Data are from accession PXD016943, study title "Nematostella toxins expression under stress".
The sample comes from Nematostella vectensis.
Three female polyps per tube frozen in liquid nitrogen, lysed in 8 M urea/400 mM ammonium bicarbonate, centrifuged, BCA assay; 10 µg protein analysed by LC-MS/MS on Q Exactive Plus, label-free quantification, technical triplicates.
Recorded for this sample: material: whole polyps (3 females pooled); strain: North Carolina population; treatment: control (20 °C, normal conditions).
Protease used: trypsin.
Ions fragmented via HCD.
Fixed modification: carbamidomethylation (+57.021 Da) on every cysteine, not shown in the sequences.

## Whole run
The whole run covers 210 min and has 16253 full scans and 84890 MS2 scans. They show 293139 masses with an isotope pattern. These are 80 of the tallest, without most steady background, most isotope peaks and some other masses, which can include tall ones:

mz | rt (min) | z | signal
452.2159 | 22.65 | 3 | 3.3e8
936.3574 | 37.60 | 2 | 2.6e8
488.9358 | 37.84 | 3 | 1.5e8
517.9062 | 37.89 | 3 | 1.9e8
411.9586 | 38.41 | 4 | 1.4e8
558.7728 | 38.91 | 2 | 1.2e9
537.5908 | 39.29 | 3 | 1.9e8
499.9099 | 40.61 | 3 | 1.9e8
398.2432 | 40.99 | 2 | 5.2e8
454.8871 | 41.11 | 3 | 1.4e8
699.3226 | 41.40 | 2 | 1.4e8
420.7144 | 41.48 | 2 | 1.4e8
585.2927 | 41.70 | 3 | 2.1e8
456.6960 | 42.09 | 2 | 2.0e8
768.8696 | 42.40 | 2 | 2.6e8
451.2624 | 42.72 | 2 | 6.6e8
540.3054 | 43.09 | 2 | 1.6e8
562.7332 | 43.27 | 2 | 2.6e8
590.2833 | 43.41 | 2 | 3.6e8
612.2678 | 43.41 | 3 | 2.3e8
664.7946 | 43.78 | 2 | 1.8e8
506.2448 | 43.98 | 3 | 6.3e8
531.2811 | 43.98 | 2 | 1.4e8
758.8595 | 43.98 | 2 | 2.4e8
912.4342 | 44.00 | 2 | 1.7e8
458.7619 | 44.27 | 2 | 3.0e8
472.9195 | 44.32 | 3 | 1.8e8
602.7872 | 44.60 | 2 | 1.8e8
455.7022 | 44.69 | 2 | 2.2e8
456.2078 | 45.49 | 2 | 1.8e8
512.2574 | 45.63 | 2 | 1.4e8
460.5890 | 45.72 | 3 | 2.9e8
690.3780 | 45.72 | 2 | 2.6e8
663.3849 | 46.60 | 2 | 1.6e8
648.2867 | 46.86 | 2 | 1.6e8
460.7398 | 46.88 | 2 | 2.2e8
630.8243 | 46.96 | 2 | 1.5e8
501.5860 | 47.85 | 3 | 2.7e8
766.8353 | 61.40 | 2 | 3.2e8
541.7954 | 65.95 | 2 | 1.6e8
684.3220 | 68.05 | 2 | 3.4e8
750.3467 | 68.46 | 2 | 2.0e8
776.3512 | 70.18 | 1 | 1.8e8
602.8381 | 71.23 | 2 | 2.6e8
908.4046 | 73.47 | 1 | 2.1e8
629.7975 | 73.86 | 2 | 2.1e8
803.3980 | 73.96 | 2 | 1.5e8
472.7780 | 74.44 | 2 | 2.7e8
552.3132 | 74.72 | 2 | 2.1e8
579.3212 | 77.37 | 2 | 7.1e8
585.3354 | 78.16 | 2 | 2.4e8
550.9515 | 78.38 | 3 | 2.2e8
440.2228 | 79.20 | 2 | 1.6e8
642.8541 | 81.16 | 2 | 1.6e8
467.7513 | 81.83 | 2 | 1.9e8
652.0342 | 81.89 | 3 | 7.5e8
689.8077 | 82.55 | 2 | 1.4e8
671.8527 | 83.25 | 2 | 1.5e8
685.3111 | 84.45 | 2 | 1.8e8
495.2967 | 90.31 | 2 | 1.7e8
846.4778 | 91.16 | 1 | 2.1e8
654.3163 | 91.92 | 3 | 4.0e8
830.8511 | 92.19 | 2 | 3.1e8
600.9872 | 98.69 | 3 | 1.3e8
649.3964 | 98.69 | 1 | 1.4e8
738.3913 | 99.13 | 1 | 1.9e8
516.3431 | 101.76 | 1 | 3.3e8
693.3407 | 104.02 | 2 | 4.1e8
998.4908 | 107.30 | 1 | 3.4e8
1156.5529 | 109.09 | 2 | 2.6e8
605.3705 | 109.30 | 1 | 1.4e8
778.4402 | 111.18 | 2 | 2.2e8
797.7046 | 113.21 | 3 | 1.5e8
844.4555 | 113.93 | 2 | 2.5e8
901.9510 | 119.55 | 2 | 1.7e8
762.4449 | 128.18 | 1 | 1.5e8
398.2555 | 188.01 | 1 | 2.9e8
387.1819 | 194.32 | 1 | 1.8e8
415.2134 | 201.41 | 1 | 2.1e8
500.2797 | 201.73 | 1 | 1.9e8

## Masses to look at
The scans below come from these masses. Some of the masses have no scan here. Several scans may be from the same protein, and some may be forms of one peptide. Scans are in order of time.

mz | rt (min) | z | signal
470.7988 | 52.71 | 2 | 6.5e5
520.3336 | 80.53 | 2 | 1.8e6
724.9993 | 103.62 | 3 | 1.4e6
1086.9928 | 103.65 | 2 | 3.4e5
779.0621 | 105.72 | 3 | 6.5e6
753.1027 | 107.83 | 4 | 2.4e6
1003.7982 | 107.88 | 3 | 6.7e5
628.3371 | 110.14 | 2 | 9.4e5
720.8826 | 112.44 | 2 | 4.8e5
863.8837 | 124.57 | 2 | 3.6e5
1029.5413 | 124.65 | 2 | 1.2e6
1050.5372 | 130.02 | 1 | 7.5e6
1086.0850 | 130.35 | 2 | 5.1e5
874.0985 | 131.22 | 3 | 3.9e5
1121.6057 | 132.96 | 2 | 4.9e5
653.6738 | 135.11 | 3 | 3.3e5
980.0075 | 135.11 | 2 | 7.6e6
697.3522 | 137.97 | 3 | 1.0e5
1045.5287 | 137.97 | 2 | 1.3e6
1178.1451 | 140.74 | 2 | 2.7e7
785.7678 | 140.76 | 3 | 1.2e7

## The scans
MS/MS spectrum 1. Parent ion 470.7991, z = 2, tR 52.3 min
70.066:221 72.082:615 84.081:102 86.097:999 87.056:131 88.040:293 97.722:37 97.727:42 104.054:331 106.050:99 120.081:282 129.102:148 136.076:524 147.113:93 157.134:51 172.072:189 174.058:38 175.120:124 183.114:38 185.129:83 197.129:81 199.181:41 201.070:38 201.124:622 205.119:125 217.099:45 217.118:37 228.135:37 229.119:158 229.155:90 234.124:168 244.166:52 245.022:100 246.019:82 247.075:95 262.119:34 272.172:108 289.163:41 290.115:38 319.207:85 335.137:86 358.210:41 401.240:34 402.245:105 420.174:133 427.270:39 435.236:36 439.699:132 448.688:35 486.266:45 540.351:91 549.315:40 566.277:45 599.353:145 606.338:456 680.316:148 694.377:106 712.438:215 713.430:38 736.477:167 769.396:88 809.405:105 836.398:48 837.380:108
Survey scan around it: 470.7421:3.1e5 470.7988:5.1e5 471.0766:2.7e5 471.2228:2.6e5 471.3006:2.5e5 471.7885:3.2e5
Call: LANKIPVVS (75%)
From: a variant or close relative of Uncharacterized protein (NEMVEDRAFT_v1g70038, A7S7J2), if the peptide is right
Peak annotations: 70.066 = imm. P, 72.082 = imm. V, 84.081 = imm. K-17, 86.097 = imm. L/I, 87.056 = imm. N, 88.040 = y_1-18, 106.050 = y_1, 157.134 = a_2, 185.129 = b_2, 205.119 = y_2, 319.207 = b_6^2+, 401.240 = y_4, 427.270 = b_4, 540.351 = b_5, 736.477 = b_7

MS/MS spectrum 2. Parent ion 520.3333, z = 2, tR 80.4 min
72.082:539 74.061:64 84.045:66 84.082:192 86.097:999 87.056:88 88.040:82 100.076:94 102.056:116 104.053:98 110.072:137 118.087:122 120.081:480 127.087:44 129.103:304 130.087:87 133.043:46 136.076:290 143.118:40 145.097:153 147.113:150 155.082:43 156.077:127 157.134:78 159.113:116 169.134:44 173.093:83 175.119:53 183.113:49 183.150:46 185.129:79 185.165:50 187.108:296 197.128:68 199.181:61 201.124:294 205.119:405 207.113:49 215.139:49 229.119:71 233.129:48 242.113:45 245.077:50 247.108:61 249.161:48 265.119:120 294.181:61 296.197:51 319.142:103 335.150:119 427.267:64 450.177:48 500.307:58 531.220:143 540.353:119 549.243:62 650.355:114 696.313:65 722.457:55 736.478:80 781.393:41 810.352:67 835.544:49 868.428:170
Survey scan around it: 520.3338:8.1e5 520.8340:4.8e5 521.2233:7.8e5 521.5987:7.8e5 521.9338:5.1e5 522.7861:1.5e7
Call: LANKIPVVSV (99%)
From: a variant or close relative of Uncharacterized protein (NEMVEDRAFT_v1g70038, A7S7J2)
Peak annotations: 72.082 = imm. V, 84.082 = imm. K-17, 86.097 = imm. L/I, 87.056 = imm. N, 100.076 = y_1-18, 118.087 = y_1, 157.134 = a_2, 185.129 = b_2, 187.108 = y_2-18, 205.119 = y_2, 296.197 = internal PVV, 427.267 = b_4, 500.307 = y_5, 540.353 = b_5, 736.478 = b_7, 835.544 = b_8

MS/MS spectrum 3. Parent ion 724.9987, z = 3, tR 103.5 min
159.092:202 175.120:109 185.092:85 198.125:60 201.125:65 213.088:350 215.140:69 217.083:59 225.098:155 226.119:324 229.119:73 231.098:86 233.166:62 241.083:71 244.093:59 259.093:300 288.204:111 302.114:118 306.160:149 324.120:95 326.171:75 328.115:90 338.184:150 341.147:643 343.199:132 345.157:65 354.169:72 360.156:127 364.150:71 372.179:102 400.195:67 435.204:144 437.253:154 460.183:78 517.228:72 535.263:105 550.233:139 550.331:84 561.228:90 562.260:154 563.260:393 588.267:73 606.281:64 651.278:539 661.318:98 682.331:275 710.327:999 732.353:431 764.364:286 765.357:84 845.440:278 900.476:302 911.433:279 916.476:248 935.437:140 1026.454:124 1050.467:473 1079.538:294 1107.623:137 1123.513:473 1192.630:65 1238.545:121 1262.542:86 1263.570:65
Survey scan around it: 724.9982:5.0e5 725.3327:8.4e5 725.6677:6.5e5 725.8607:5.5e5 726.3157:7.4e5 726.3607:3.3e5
Call: RENYFPQDPDFITDEMR (99%)
From: a variant or close relative of Uncharacterized protein (NEMVEDRAFT_v1g70038, A7S7J2)
Peak annotations: 175.120 = y_1, 185.092 = internal DP-28, 198.125 = internal PQ-28, 213.088 = internal DP, 215.140 = internal IT, 217.083 = internal TD, 226.119 = internal PQ, 244.093 = internal EN, 306.160 = y_2, 328.115 = internal DPD, 341.147 = internal PQD, 360.156 = internal PDF, 400.195 = b_3, 435.204 = y_3, 517.228 = b_8-17^2+, 535.263 = a_4, 550.233 = y_4, 562.260 = y_9^2+, 563.260 = b_4, 651.278 = y_5, 682.331 = a_5, 710.327 = b_5, 764.364 = y_6, 911.433 = y_7, 935.437 = b_7, 1026.454 = y_8, 1050.467 = b_8, 1123.513 = y_9, 1238.545 = y_10, 1262.542 = b_10

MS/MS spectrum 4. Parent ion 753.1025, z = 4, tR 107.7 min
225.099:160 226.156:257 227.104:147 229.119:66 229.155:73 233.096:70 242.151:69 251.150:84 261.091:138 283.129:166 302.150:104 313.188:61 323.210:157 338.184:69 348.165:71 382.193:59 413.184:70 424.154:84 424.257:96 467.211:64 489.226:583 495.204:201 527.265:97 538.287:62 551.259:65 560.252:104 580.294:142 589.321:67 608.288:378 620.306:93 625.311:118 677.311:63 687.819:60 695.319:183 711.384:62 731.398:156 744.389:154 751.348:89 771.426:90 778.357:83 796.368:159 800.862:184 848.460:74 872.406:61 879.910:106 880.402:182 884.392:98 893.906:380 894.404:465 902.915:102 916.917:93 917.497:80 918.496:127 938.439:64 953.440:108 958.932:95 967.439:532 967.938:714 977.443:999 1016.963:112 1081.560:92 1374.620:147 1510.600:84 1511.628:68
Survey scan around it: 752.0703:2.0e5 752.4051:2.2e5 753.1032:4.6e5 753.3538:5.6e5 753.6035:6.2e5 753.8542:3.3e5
Call: TPPKPVDEDEEHPEWFVPEMHLSTY (90%)
From: a variant or close relative of Uncharacterized protein (NEMVEDRAFT_v1g70038, A7S7J2)
Peak annotations: 283.129 = y_2, 323.210 = internal PPK, 338.184 = internal HLS, 382.193 = internal MHL, 413.184 = internal PEW, 424.257 = b_4, 489.226 = y_8^2+, 495.204 = internal PEMH, 560.252 = internal PEWF, 608.288 = internal PEMHL, 620.306 = y_5, 687.819 = b_12^2+, 695.319 = internal PEMHLS, 751.348 = y_6, 800.862 = b_14^2+, 893.906 = b_15^2+, 894.404 = b_15^2+ M+1, 958.932 = b_16-17^2+, 967.439 = b_16^2+, 967.938 = b_16^2+ M+1, 977.443 = y_8, 1016.963 = b_17^2+, 1374.620 = b_12

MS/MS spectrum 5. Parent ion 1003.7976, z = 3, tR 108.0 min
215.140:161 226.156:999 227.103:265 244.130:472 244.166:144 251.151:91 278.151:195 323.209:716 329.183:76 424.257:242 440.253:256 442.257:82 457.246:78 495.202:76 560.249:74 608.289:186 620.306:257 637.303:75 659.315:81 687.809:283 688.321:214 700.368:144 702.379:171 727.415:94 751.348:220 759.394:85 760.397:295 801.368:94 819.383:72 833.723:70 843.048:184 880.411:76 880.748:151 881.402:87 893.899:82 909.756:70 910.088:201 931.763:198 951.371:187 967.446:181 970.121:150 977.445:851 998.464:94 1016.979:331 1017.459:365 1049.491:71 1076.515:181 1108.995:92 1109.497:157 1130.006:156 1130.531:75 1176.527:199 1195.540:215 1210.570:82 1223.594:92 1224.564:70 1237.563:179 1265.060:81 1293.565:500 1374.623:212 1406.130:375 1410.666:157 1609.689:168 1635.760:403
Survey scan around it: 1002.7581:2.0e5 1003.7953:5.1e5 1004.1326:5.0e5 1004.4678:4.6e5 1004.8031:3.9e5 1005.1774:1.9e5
The same neutral mass as scan 4, in a different charge state and at about the same time. Shared peaks include that scan's b_12, b_12^2+, b_15^2+, b_16^2+, b_17^2+, y_5, y_6 and y_8.
Call: TPPKPVDEDEEHPEWFVPEMHLSTY (90%)
From: a variant or close relative of Uncharacterized protein (NEMVEDRAFT_v1g70038, A7S7J2)
Peak annotations: 278.151 = b_3-18, 323.209 = internal PPK, 424.257 = b_4, 440.253 = internal KPVD, 495.202 = internal PEMH, 560.249 = internal PEWF, 608.289 = internal PEMHL, 620.306 = y_5, 687.809 = b_12^2+, 751.348 = y_6, 893.899 = b_15^2+, 967.446 = b_16^2+, 977.445 = y_8, 1016.979 = b_17^2+, 1076.515 = y_9, 1195.540 = b_20^2+, 1223.594 = y_10, 1237.563 = b_11, 1293.565 = y_21^2+, 1374.623 = b_12, 1406.130 = y_23^2+, 1635.760 = y_13

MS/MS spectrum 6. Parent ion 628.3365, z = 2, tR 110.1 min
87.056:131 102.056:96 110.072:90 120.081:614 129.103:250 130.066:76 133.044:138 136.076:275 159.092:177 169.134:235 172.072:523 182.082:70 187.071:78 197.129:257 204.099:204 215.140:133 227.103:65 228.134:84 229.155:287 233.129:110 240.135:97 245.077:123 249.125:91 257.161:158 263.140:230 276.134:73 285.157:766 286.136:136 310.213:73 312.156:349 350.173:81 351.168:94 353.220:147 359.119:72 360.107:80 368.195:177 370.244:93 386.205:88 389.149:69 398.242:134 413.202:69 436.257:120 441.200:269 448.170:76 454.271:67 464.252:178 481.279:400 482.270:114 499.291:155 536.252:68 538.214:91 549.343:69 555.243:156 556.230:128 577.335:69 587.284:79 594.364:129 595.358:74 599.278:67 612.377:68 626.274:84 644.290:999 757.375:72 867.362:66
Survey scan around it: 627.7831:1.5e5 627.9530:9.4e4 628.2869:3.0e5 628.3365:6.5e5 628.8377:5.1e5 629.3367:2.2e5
Call: GNLITIPVDENA (99%)
From: a variant or close relative of Uncharacterized protein (NEMVEDRAFT_v1g70038, A7S7J2)
Peak annotations: 87.056 = imm. N, 102.056 = imm. E, 172.072 = b_2, 187.071 = y_2-17, 204.099 = y_2, 257.161 = a_3, 285.157 = b_3, 310.213 = internal IPV, 312.156 = internal PVD, 359.119 = internal DEN, 370.244 = a_4, 398.242 = b_4, 441.200 = internal PVDE, 448.170 = y_4, 481.279 = b_5-18, 499.291 = b_5, 555.243 = internal PVDEN, 594.364 = b_6-18, 612.377 = b_6, 626.274 = y_6-18, 644.290 = y_6, 757.375 = y_7

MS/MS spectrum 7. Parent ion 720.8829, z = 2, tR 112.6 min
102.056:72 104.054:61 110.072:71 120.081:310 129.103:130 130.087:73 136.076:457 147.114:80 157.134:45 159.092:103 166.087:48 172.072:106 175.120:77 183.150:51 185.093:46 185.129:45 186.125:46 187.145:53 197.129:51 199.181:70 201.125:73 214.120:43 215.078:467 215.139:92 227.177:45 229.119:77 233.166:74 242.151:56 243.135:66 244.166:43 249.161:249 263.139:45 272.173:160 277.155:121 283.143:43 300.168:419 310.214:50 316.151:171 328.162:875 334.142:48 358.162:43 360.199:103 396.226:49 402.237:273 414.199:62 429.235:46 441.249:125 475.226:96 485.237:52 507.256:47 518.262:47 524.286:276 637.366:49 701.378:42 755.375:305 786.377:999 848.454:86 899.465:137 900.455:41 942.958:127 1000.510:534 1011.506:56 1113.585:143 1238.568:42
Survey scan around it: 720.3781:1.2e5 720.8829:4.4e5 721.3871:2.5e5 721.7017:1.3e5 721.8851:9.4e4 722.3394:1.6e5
Call: (+43.01)-GNLITIPVDDNAR (85%)
From: a variant or close relative of Uncharacterized protein (NEMVEDRAFT_v1g70038, A7S7J2)
Peak annotations: 175.120 = y_1, 187.145 = internal IT-28, 197.129 = internal PV, 199.181 = internal LI-28, 215.078 = b_2, 215.139 = internal IT, 227.177 = internal LI, 300.168 = a_3, 310.214 = internal IPV, 328.162 = b_3, 360.199 = y_3, 441.249 = b_4, 475.226 = y_4, 524.286 = b_5-18, 637.366 = b_6-18, 786.377 = y_7, 899.465 = y_8, 1000.510 = y_9, 1113.585 = y_10

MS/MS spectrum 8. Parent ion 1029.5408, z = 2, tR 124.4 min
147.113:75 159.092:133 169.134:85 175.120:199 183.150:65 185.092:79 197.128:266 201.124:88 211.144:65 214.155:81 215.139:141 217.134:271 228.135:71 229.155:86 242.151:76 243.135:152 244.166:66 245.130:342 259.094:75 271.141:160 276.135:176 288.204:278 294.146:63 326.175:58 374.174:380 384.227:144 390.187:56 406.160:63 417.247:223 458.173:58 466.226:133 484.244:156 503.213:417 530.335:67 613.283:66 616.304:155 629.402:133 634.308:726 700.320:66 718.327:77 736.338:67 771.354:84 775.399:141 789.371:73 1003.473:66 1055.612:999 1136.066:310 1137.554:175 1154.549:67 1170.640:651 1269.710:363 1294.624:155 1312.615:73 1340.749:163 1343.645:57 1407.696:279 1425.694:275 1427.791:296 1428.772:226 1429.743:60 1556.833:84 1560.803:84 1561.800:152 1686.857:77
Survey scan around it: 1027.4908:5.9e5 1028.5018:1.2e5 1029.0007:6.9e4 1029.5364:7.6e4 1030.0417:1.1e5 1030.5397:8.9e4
Call: LGTTEESAVDPLTDVIELR (98%)
From: a variant or close relative of Uncharacterized protein (NEMVEDRAFT_v1g70038, A7S7J2)
Peak annotations: 175.120 = y_1, 244.166 = a_3, 288.204 = y_2, 326.175 = internal DPL, 417.247 = y_3, 484.244 = b_5-18, 530.335 = y_4, 613.283 = b_6-18, 629.402 = y_5, 700.320 = b_7-18, 718.327 = b_7, 771.354 = b_8-18, 789.371 = b_8, 1003.473 = b_10, 1055.612 = y_9, 1170.640 = y_10, 1269.710 = y_11, 1340.749 = y_12, 1427.791 = y_13, 1556.833 = y_14

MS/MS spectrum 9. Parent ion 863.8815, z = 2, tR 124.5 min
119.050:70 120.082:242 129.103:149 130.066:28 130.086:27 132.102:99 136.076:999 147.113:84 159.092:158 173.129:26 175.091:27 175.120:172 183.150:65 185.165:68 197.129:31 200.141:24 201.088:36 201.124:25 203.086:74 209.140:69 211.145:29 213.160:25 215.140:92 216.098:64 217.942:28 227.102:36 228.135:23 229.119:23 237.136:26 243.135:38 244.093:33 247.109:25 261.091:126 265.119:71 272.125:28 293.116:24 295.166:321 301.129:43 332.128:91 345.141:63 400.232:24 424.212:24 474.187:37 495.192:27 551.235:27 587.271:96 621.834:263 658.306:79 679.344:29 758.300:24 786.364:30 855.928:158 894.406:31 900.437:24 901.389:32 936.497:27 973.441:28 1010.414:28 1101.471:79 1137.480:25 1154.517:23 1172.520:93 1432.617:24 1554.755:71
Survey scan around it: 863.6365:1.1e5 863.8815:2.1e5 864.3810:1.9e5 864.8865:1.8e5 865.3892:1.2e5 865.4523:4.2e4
Call: TNEELAQDAEAMEYL (99%)
From: a variant or close relative of Uncharacterized protein (NEMVEDRAFT_v1g70038, A7S7J2)
Peak annotations: 132.102 = y_1, 136.076 = imm. Y, 175.091 = internal AM-28, 201.088 = internal AE, 203.086 = internal AM, 215.140 = internal EL-28, 216.098 = b_2, 243.135 = internal EL, 244.093 = internal NE, 261.091 = internal ME, 265.119 = internal EY-28, 272.125 = internal AEA, 293.116 = internal EY, 295.166 = y_2, 332.128 = internal EAM, 345.141 = b_3, 424.212 = y_3, 474.187 = b_4, 495.192 = internal AMEY, 587.271 = b_5, 658.306 = b_6, 786.364 = b_7, 901.389 = b_8, 1101.471 = b_10, 1172.520 = b_11

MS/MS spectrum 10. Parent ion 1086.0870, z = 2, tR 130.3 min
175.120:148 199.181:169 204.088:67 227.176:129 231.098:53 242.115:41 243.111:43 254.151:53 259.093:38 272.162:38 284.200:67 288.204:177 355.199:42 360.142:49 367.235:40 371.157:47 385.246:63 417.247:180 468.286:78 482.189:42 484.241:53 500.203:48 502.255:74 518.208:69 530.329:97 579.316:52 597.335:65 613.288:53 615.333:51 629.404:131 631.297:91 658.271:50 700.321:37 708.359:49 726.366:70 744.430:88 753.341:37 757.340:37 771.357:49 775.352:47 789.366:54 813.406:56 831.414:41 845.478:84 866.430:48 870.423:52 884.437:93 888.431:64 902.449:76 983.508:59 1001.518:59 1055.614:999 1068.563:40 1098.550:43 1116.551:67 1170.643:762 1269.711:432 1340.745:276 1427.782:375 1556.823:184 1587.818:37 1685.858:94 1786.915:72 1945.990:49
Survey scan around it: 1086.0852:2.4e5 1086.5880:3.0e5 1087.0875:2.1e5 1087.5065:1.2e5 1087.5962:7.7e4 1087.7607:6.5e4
Relative to scan 8, the neutral mass is about 113.09 Da heavier. The peaks in common include scan 8's y_4, y_5, y_9, y_10, y_11, y_12, y_13 and y_14. Moved by the same mass: that scan's b_7 to 831.414 (b_8 here), b_8 to 902.449 (b_9 here), b_10 to 1116.551 (b_11 here).
Call: ILGTTEESAVDPLTDVIELR (99%)
From: a variant or close relative of Uncharacterized protein (NEMVEDRAFT_v1g70038, A7S7J2)
Peak annotations: 175.120 = y_1, 199.181 = a_2, 227.176 = b_2, 231.098 = internal TE, 254.151 = internal LGT-18, 259.093 = internal EE, 272.162 = internal LGT, 284.200 = b_3, 288.204 = y_2, 360.142 = internal TEE, 367.235 = b_4-18, 385.246 = b_4, 417.247 = y_3, 468.286 = b_5-18, 530.329 = y_4, 615.333 = b_6, 629.404 = y_5, 726.366 = b_7-18, 744.430 = y_6, 813.406 = b_8-18, 831.414 = b_8, 845.478 = y_7, 884.437 = b_9-18, 902.449 = b_9, 983.508 = b_10-18, 1001.518 = b_10, 1055.614 = y_9, 1116.551 = b_11, 1170.643 = y_10, 1269.711 = y_11, 1340.745 = y_12, 1427.782 = y_13, 1556.823 = y_14, 1685.858 = y_15, 1786.915 = y_16

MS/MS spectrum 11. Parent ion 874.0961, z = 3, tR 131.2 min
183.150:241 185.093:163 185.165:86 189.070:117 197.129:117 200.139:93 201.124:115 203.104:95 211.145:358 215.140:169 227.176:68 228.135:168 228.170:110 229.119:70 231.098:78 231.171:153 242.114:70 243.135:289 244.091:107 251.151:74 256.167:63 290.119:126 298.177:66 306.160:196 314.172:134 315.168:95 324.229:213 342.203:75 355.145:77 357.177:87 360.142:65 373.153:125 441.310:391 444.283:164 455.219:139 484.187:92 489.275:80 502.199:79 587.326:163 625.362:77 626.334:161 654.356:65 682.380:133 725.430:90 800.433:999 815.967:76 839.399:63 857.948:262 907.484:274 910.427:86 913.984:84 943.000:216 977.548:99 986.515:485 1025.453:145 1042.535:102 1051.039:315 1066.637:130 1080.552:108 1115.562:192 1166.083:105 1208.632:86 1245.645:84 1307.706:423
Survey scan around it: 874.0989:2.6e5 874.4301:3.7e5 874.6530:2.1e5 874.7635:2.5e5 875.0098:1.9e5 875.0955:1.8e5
Call: MGTTEESAVDPLTDILELRNEMR (99%)
From: a variant or close relative of Uncharacterized protein (NEMVEDRAFT_v1g70038, A7S7J2)
Peak annotations: 189.070 = b_2, 290.119 = b_3, 306.160 = y_2, 342.203 = internal DIL, 360.142 = internal TEE, 373.153 = b_4-18, 502.199 = b_5-18, 587.326 = y_9^2+, 800.433 = y_13^2+, 857.948 = y_14^2+, 907.484 = y_15^2+, 943.000 = y_16^2+, 986.515 = y_17^2+, 1051.039 = y_18^2+, 1115.562 = y_19^2+, 1166.083 = y_20^2+

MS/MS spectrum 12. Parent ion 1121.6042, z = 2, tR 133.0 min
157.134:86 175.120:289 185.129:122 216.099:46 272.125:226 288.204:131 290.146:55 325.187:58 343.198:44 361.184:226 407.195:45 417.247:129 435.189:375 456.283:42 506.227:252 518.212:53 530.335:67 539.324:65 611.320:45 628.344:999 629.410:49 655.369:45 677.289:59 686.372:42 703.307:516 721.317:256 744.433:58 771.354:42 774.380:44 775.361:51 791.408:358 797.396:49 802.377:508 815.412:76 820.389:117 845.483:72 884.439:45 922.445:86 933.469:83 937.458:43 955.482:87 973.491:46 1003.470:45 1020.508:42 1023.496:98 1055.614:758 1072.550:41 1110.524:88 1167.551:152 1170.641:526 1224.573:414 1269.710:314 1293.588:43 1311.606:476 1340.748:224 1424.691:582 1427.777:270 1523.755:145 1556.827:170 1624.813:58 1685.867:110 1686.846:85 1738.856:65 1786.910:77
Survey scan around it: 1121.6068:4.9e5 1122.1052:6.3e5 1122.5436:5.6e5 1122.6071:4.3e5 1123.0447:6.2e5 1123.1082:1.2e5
Relative to scan 10, the neutral mass is about 71.03 Da heavier. The peaks in common include scan 10's y_9, y_10, y_11, y_12, y_13, y_14, y_15 and y_16. Moved by the same mass: scan 10's b_4 to 456.283 (b_5 here), b_6 to 686.372 (b_7 here), b_9 to 973.491 (b_10 here), b_10 to 1072.550 (b_11 here).
Call: AILGTTEESAVDPLTDVIELR (99%)
From: a variant or close relative of Uncharacterized protein (NEMVEDRAFT_v1g70038, A7S7J2)
Peak annotations: 157.134 = a_2, 175.120 = y_1, 185.129 = b_2, 288.204 = y_2, 417.247 = y_3, 456.283 = b_5, 530.335 = y_4, 539.324 = b_6-18, 629.410 = y_5, 686.372 = b_7, 744.433 = y_6, 797.396 = b_8-18, 815.412 = b_8, 845.483 = y_7, 884.439 = b_9-18, 955.482 = b_10-18, 973.491 = b_10, 1055.614 = y_9, 1072.550 = b_11, 1170.641 = y_10, 1269.710 = y_11, 1340.748 = y_12, 1427.777 = y_13, 1556.827 = y_14, 1685.867 = y_15, 1786.910 = y_16

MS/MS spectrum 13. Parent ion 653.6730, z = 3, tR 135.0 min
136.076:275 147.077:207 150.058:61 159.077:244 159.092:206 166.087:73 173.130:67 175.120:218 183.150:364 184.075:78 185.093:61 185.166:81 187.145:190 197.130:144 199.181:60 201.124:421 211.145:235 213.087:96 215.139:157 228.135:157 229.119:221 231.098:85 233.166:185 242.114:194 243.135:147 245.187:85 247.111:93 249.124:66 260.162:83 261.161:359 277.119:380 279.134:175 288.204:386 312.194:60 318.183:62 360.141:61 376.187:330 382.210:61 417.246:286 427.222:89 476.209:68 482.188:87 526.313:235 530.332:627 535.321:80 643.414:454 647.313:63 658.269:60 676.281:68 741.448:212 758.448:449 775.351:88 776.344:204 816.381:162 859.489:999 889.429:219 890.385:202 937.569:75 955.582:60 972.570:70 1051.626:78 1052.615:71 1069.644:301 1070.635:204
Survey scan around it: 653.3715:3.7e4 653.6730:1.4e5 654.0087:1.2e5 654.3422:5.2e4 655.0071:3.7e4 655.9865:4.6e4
Call: GTTEESAVDPLTDILELR (99%)
From: a variant or close relative of Uncharacterized protein (NEMVEDRAFT_v1g70038, A7S7J2)
Peak annotations: 159.077 = b_2, 175.120 = y_1, 183.150 = internal PL-28, 185.093 = internal DP-28, 187.145 = internal LT-28, 197.130 = internal LT-18, 201.124 = internal DI-28, 211.145 = internal PL, 213.087 = internal DP, 215.139 = internal LT, 229.119 = internal DI, 231.098 = internal TE, 242.114 = b_3-18, 243.135 = internal LE, 288.204 = y_2, 312.194 = internal PLT, 360.141 = internal TEE, 417.246 = y_3, 427.222 = internal DPLT, 526.313 = y_9-18^2+, 530.332 = y_4, 535.321 = y_9^2+, 643.414 = y_5, 658.269 = b_7-18, 676.281 = b_7, 758.448 = y_6, 775.351 = b_8, 859.489 = y_7, 890.385 = b_9, 972.570 = y_8, 1051.626 = y_9-18, 1052.615 = y_9-17, 1069.644 = y_9

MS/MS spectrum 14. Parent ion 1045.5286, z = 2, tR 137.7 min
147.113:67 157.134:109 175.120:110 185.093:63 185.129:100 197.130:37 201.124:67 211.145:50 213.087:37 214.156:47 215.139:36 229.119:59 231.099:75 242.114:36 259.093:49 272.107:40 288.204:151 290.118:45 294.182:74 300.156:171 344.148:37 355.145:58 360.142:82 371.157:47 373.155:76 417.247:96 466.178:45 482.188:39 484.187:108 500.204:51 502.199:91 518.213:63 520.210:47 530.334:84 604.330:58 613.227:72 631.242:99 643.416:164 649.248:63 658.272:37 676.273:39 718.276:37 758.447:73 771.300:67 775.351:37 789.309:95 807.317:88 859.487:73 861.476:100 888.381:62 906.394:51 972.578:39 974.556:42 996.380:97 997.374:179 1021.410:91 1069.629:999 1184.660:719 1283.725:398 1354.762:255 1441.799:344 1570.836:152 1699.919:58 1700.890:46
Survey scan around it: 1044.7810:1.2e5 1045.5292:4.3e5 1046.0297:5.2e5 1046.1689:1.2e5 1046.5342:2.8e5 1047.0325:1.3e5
Compared with scan 13, the neutral mass is about 131.05 Da heavier. The peaks in common include that scan's y_2, y_3, y_4, y_5, y_6, y_7, y_8 and y_9. Moved by the same mass: scan 13's b_2 to 290.118 (b_3 here), b_7 to 807.317 (b_8 here), b_8 to 906.394 (b_9 here), b_9 to 1021.410 (b_10 here).
Call: MGTTEESAVDPLTDILELR (99%)
From: a variant or close relative of Uncharacterized protein (NEMVEDRAFT_v1g70038, A7S7J2)
Peak annotations: 175.120 = y_1, 185.093 = internal DP-28, 197.130 = internal LT-18, 201.124 = internal DI-28, 211.145 = internal PL, 213.087 = internal DP, 215.139 = internal LT, 229.119 = internal DI, 231.099 = internal TE, 259.093 = internal EE, 272.107 = b_3-18, 288.204 = y_2, 290.118 = b_3, 360.142 = internal TEE, 373.155 = b_4-18, 417.247 = y_3, 502.199 = b_5-18, 520.210 = b_5, 530.334 = y_4, 631.242 = b_6-18, 643.416 = y_5, 649.248 = b_6, 718.276 = b_7-18, 758.447 = y_6, 789.309 = b_8-18, 807.317 = b_8, 859.487 = y_7, 888.381 = b_9-18, 906.394 = b_9, 972.578 = y_8, 1021.410 = b_10, 1069.629 = y_9, 1184.660 = y_10, 1283.725 = y_11, 1354.762 = y_12, 1441.799 = y_13, 1570.836 = y_14

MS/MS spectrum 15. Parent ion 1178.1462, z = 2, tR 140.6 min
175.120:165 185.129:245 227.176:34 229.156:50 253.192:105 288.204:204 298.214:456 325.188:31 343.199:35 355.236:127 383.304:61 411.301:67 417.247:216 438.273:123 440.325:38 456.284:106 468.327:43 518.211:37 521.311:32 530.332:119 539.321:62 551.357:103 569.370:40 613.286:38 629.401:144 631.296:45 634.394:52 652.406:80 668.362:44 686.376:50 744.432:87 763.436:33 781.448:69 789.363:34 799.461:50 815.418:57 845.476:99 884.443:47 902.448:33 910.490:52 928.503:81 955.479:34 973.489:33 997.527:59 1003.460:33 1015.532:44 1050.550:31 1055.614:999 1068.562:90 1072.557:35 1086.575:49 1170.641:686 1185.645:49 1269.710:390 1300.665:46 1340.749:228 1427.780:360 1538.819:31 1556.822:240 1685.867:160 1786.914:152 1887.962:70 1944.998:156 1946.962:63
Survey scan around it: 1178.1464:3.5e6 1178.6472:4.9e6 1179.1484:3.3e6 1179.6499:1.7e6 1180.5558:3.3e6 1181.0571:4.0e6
Against scan 12, the neutral mass is about 113.08 Da heavier. Shared peaks include scan 12's y_9, y_10, y_11, y_12, y_13, y_14, y_15 and y_16. Moved by the same mass: that scan's b_2 to 298.214 (b_3 here), b_5 to 569.370 (b_6 here), b_7 to 799.461 (b_8 here), b_8 to 928.503 (b_9 here), b_10 to 1086.575 (b_11 here).
Call: IAILGTTEESAVDPLTDVIELR (99%)
From: a variant or close relative of Uncharacterized protein (NEMVEDRAFT_v1g70038, A7S7J2)
Peak annotations: 175.120 = y_1, 185.129 = b_2, 227.176 = internal IL, 288.204 = y_2, 298.214 = b_3, 355.236 = internal AILG, 383.304 = a_4, 411.301 = b_4, 417.247 = y_3, 530.332 = y_4, 551.357 = b_6-18, 569.370 = b_6, 629.401 = y_5, 652.406 = b_7-18, 744.432 = y_6, 781.448 = b_8-18, 799.461 = b_8, 845.476 = y_7, 910.490 = b_9-18, 928.503 = b_9, 997.527 = b_10-18, 1015.532 = b_10, 1055.614 = y_9, 1068.562 = b_11-18, 1086.575 = b_11, 1170.641 = y_10, 1185.645 = b_12, 1269.710 = y_11, 1300.665 = b_13, 1340.749 = y_12, 1427.780 = y_13, 1538.819 = y_14-18, 1556.822 = y_14, 1685.867 = y_15, 1786.914 = y_16, 1887.962 = y_17, 1944.998 = y_18

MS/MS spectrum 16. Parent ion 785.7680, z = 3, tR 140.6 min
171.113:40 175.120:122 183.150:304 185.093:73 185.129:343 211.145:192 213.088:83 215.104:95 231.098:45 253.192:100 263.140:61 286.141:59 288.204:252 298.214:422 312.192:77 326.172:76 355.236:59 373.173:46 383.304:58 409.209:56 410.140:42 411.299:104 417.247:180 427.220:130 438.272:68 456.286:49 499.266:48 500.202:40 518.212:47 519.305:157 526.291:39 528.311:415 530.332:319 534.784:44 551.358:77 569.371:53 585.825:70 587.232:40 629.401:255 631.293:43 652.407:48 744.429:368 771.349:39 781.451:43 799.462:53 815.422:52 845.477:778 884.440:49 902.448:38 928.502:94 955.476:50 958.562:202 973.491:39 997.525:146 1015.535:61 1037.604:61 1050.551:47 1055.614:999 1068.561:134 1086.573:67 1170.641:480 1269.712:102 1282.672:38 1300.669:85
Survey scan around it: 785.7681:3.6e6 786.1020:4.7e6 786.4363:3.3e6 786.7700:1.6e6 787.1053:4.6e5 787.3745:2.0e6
The same neutral mass as scan 15, in a different charge state and at about the same time. Recurring here: that scan's y_3, y_4, y_5, y_6, y_7, y_9, y_10 and y_11.
Call: IAILGTTEESAVDPLTDVIELR (99%)
From: a variant or close relative of Uncharacterized protein (NEMVEDRAFT_v1g70038, A7S7J2)
Peak annotations: 171.113 = internal LG, 175.120 = y_1, 183.150 = internal PL-28, 185.093 = internal DP-28, 185.129 = b_2, 211.145 = internal PL, 213.088 = internal DP, 215.104 = internal VD, 231.098 = internal TE, 286.141 = internal AVD, 288.204 = y_2, 298.214 = b_3, 312.192 = internal PLT, 326.172 = internal DPL, 355.236 = internal AILG, 373.173 = internal SAVD, 383.304 = a_4, 411.299 = b_4, 417.247 = y_3, 427.220 = internal DPLT, 519.305 = y_9-18^2+, 526.291 = internal PLTDV, 528.311 = y_9^2+, 530.332 = y_4, 551.358 = b_6-18, 569.371 = b_6, 585.825 = y_10^2+, 629.401 = y_5, 652.407 = b_7-18, 744.429 = y_6, 781.451 = b_8-18, 799.462 = b_8, 845.477 = y_7, 928.502 = b_9, 958.562 = y_8, 997.525 = b_10-18, 1015.535 = b_10, 1037.604 = y_9-18, 1055.614 = y_9, 1068.561 = b_11-18, 1086.573 = b_11, 1170.641 = y_10, 1269.712 = y_11, 1300.669 = b_13

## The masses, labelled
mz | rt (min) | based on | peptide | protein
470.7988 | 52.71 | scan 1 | LANKIPVVS (uncertain) | a variant or close relative of Uncharacterized protein (A7S7J2), if the peptide is right
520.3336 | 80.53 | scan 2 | LANKIPVVSV | a variant or close relative of Uncharacterized protein (A7S7J2)
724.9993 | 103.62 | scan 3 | RENYFPQDPDFITDEMR | a variant or close relative of Uncharacterized protein (A7S7J2)
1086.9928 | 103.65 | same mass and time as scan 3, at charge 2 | RENYFPQDPDFITDEMR | a variant or close relative of Uncharacterized protein (A7S7J2)
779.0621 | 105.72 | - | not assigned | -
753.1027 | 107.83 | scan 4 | TPPKPVDEDEEHPEWFVPEMHLSTY | a variant or close relative of Uncharacterized protein (A7S7J2)
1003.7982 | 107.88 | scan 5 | TPPKPVDEDEEHPEWFVPEMHLSTY | a variant or close relative of Uncharacterized protein (A7S7J2)
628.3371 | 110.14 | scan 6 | GNLITIPVDENA | a variant or close relative of Uncharacterized protein (A7S7J2)
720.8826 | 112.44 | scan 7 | (+43.01)-GNLITIPVDDNAR | a variant or close relative of Uncharacterized protein (A7S7J2)
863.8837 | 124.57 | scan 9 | TNEELAQDAEAMEYL | a variant or close relative of Uncharacterized protein (A7S7J2)
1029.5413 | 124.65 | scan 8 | LGTTEESAVDPLTDVIELR | a variant or close relative of Uncharacterized protein (A7S7J2)
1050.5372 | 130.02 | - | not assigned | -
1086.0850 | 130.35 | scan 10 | ILGTTEESAVDPLTDVIELR | a variant or close relative of Uncharacterized protein (A7S7J2)
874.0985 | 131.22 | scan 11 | MGTTEESAVDPLTDILELRNEMR | a variant or close relative of Uncharacterized protein (A7S7J2)
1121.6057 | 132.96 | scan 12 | AILGTTEESAVDPLTDVIELR | a variant or close relative of Uncharacterized protein (A7S7J2)
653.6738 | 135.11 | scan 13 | GTTEESAVDPLTDILELR | a variant or close relative of Uncharacterized protein (A7S7J2)
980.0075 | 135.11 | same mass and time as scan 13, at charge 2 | GTTEESAVDPLTDILELR | a variant or close relative of Uncharacterized protein (A7S7J2)
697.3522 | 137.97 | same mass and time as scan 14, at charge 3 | MGTTEESAVDPLTDILELR | a variant or close relative of Uncharacterized protein (A7S7J2)
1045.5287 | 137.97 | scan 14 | MGTTEESAVDPLTDILELR | a variant or close relative of Uncharacterized protein (A7S7J2)
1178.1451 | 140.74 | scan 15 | IAILGTTEESAVDPLTDVIELR | a variant or close relative of Uncharacterized protein (A7S7J2)
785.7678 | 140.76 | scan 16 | IAILGTTEESAVDPLTDVIELR | a variant or close relative of Uncharacterized protein (A7S7J2)

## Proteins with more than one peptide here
- Scans 2, 3, 4, 5, 6, 7, 8, 9, 10, 11, 12, 13, 14, 15 and 16: 13 peptides of Uncharacterized protein (NEMVEDRAFT_v1g70038, A7S7J2) or of its close relatives. Scan 1 may belong here too.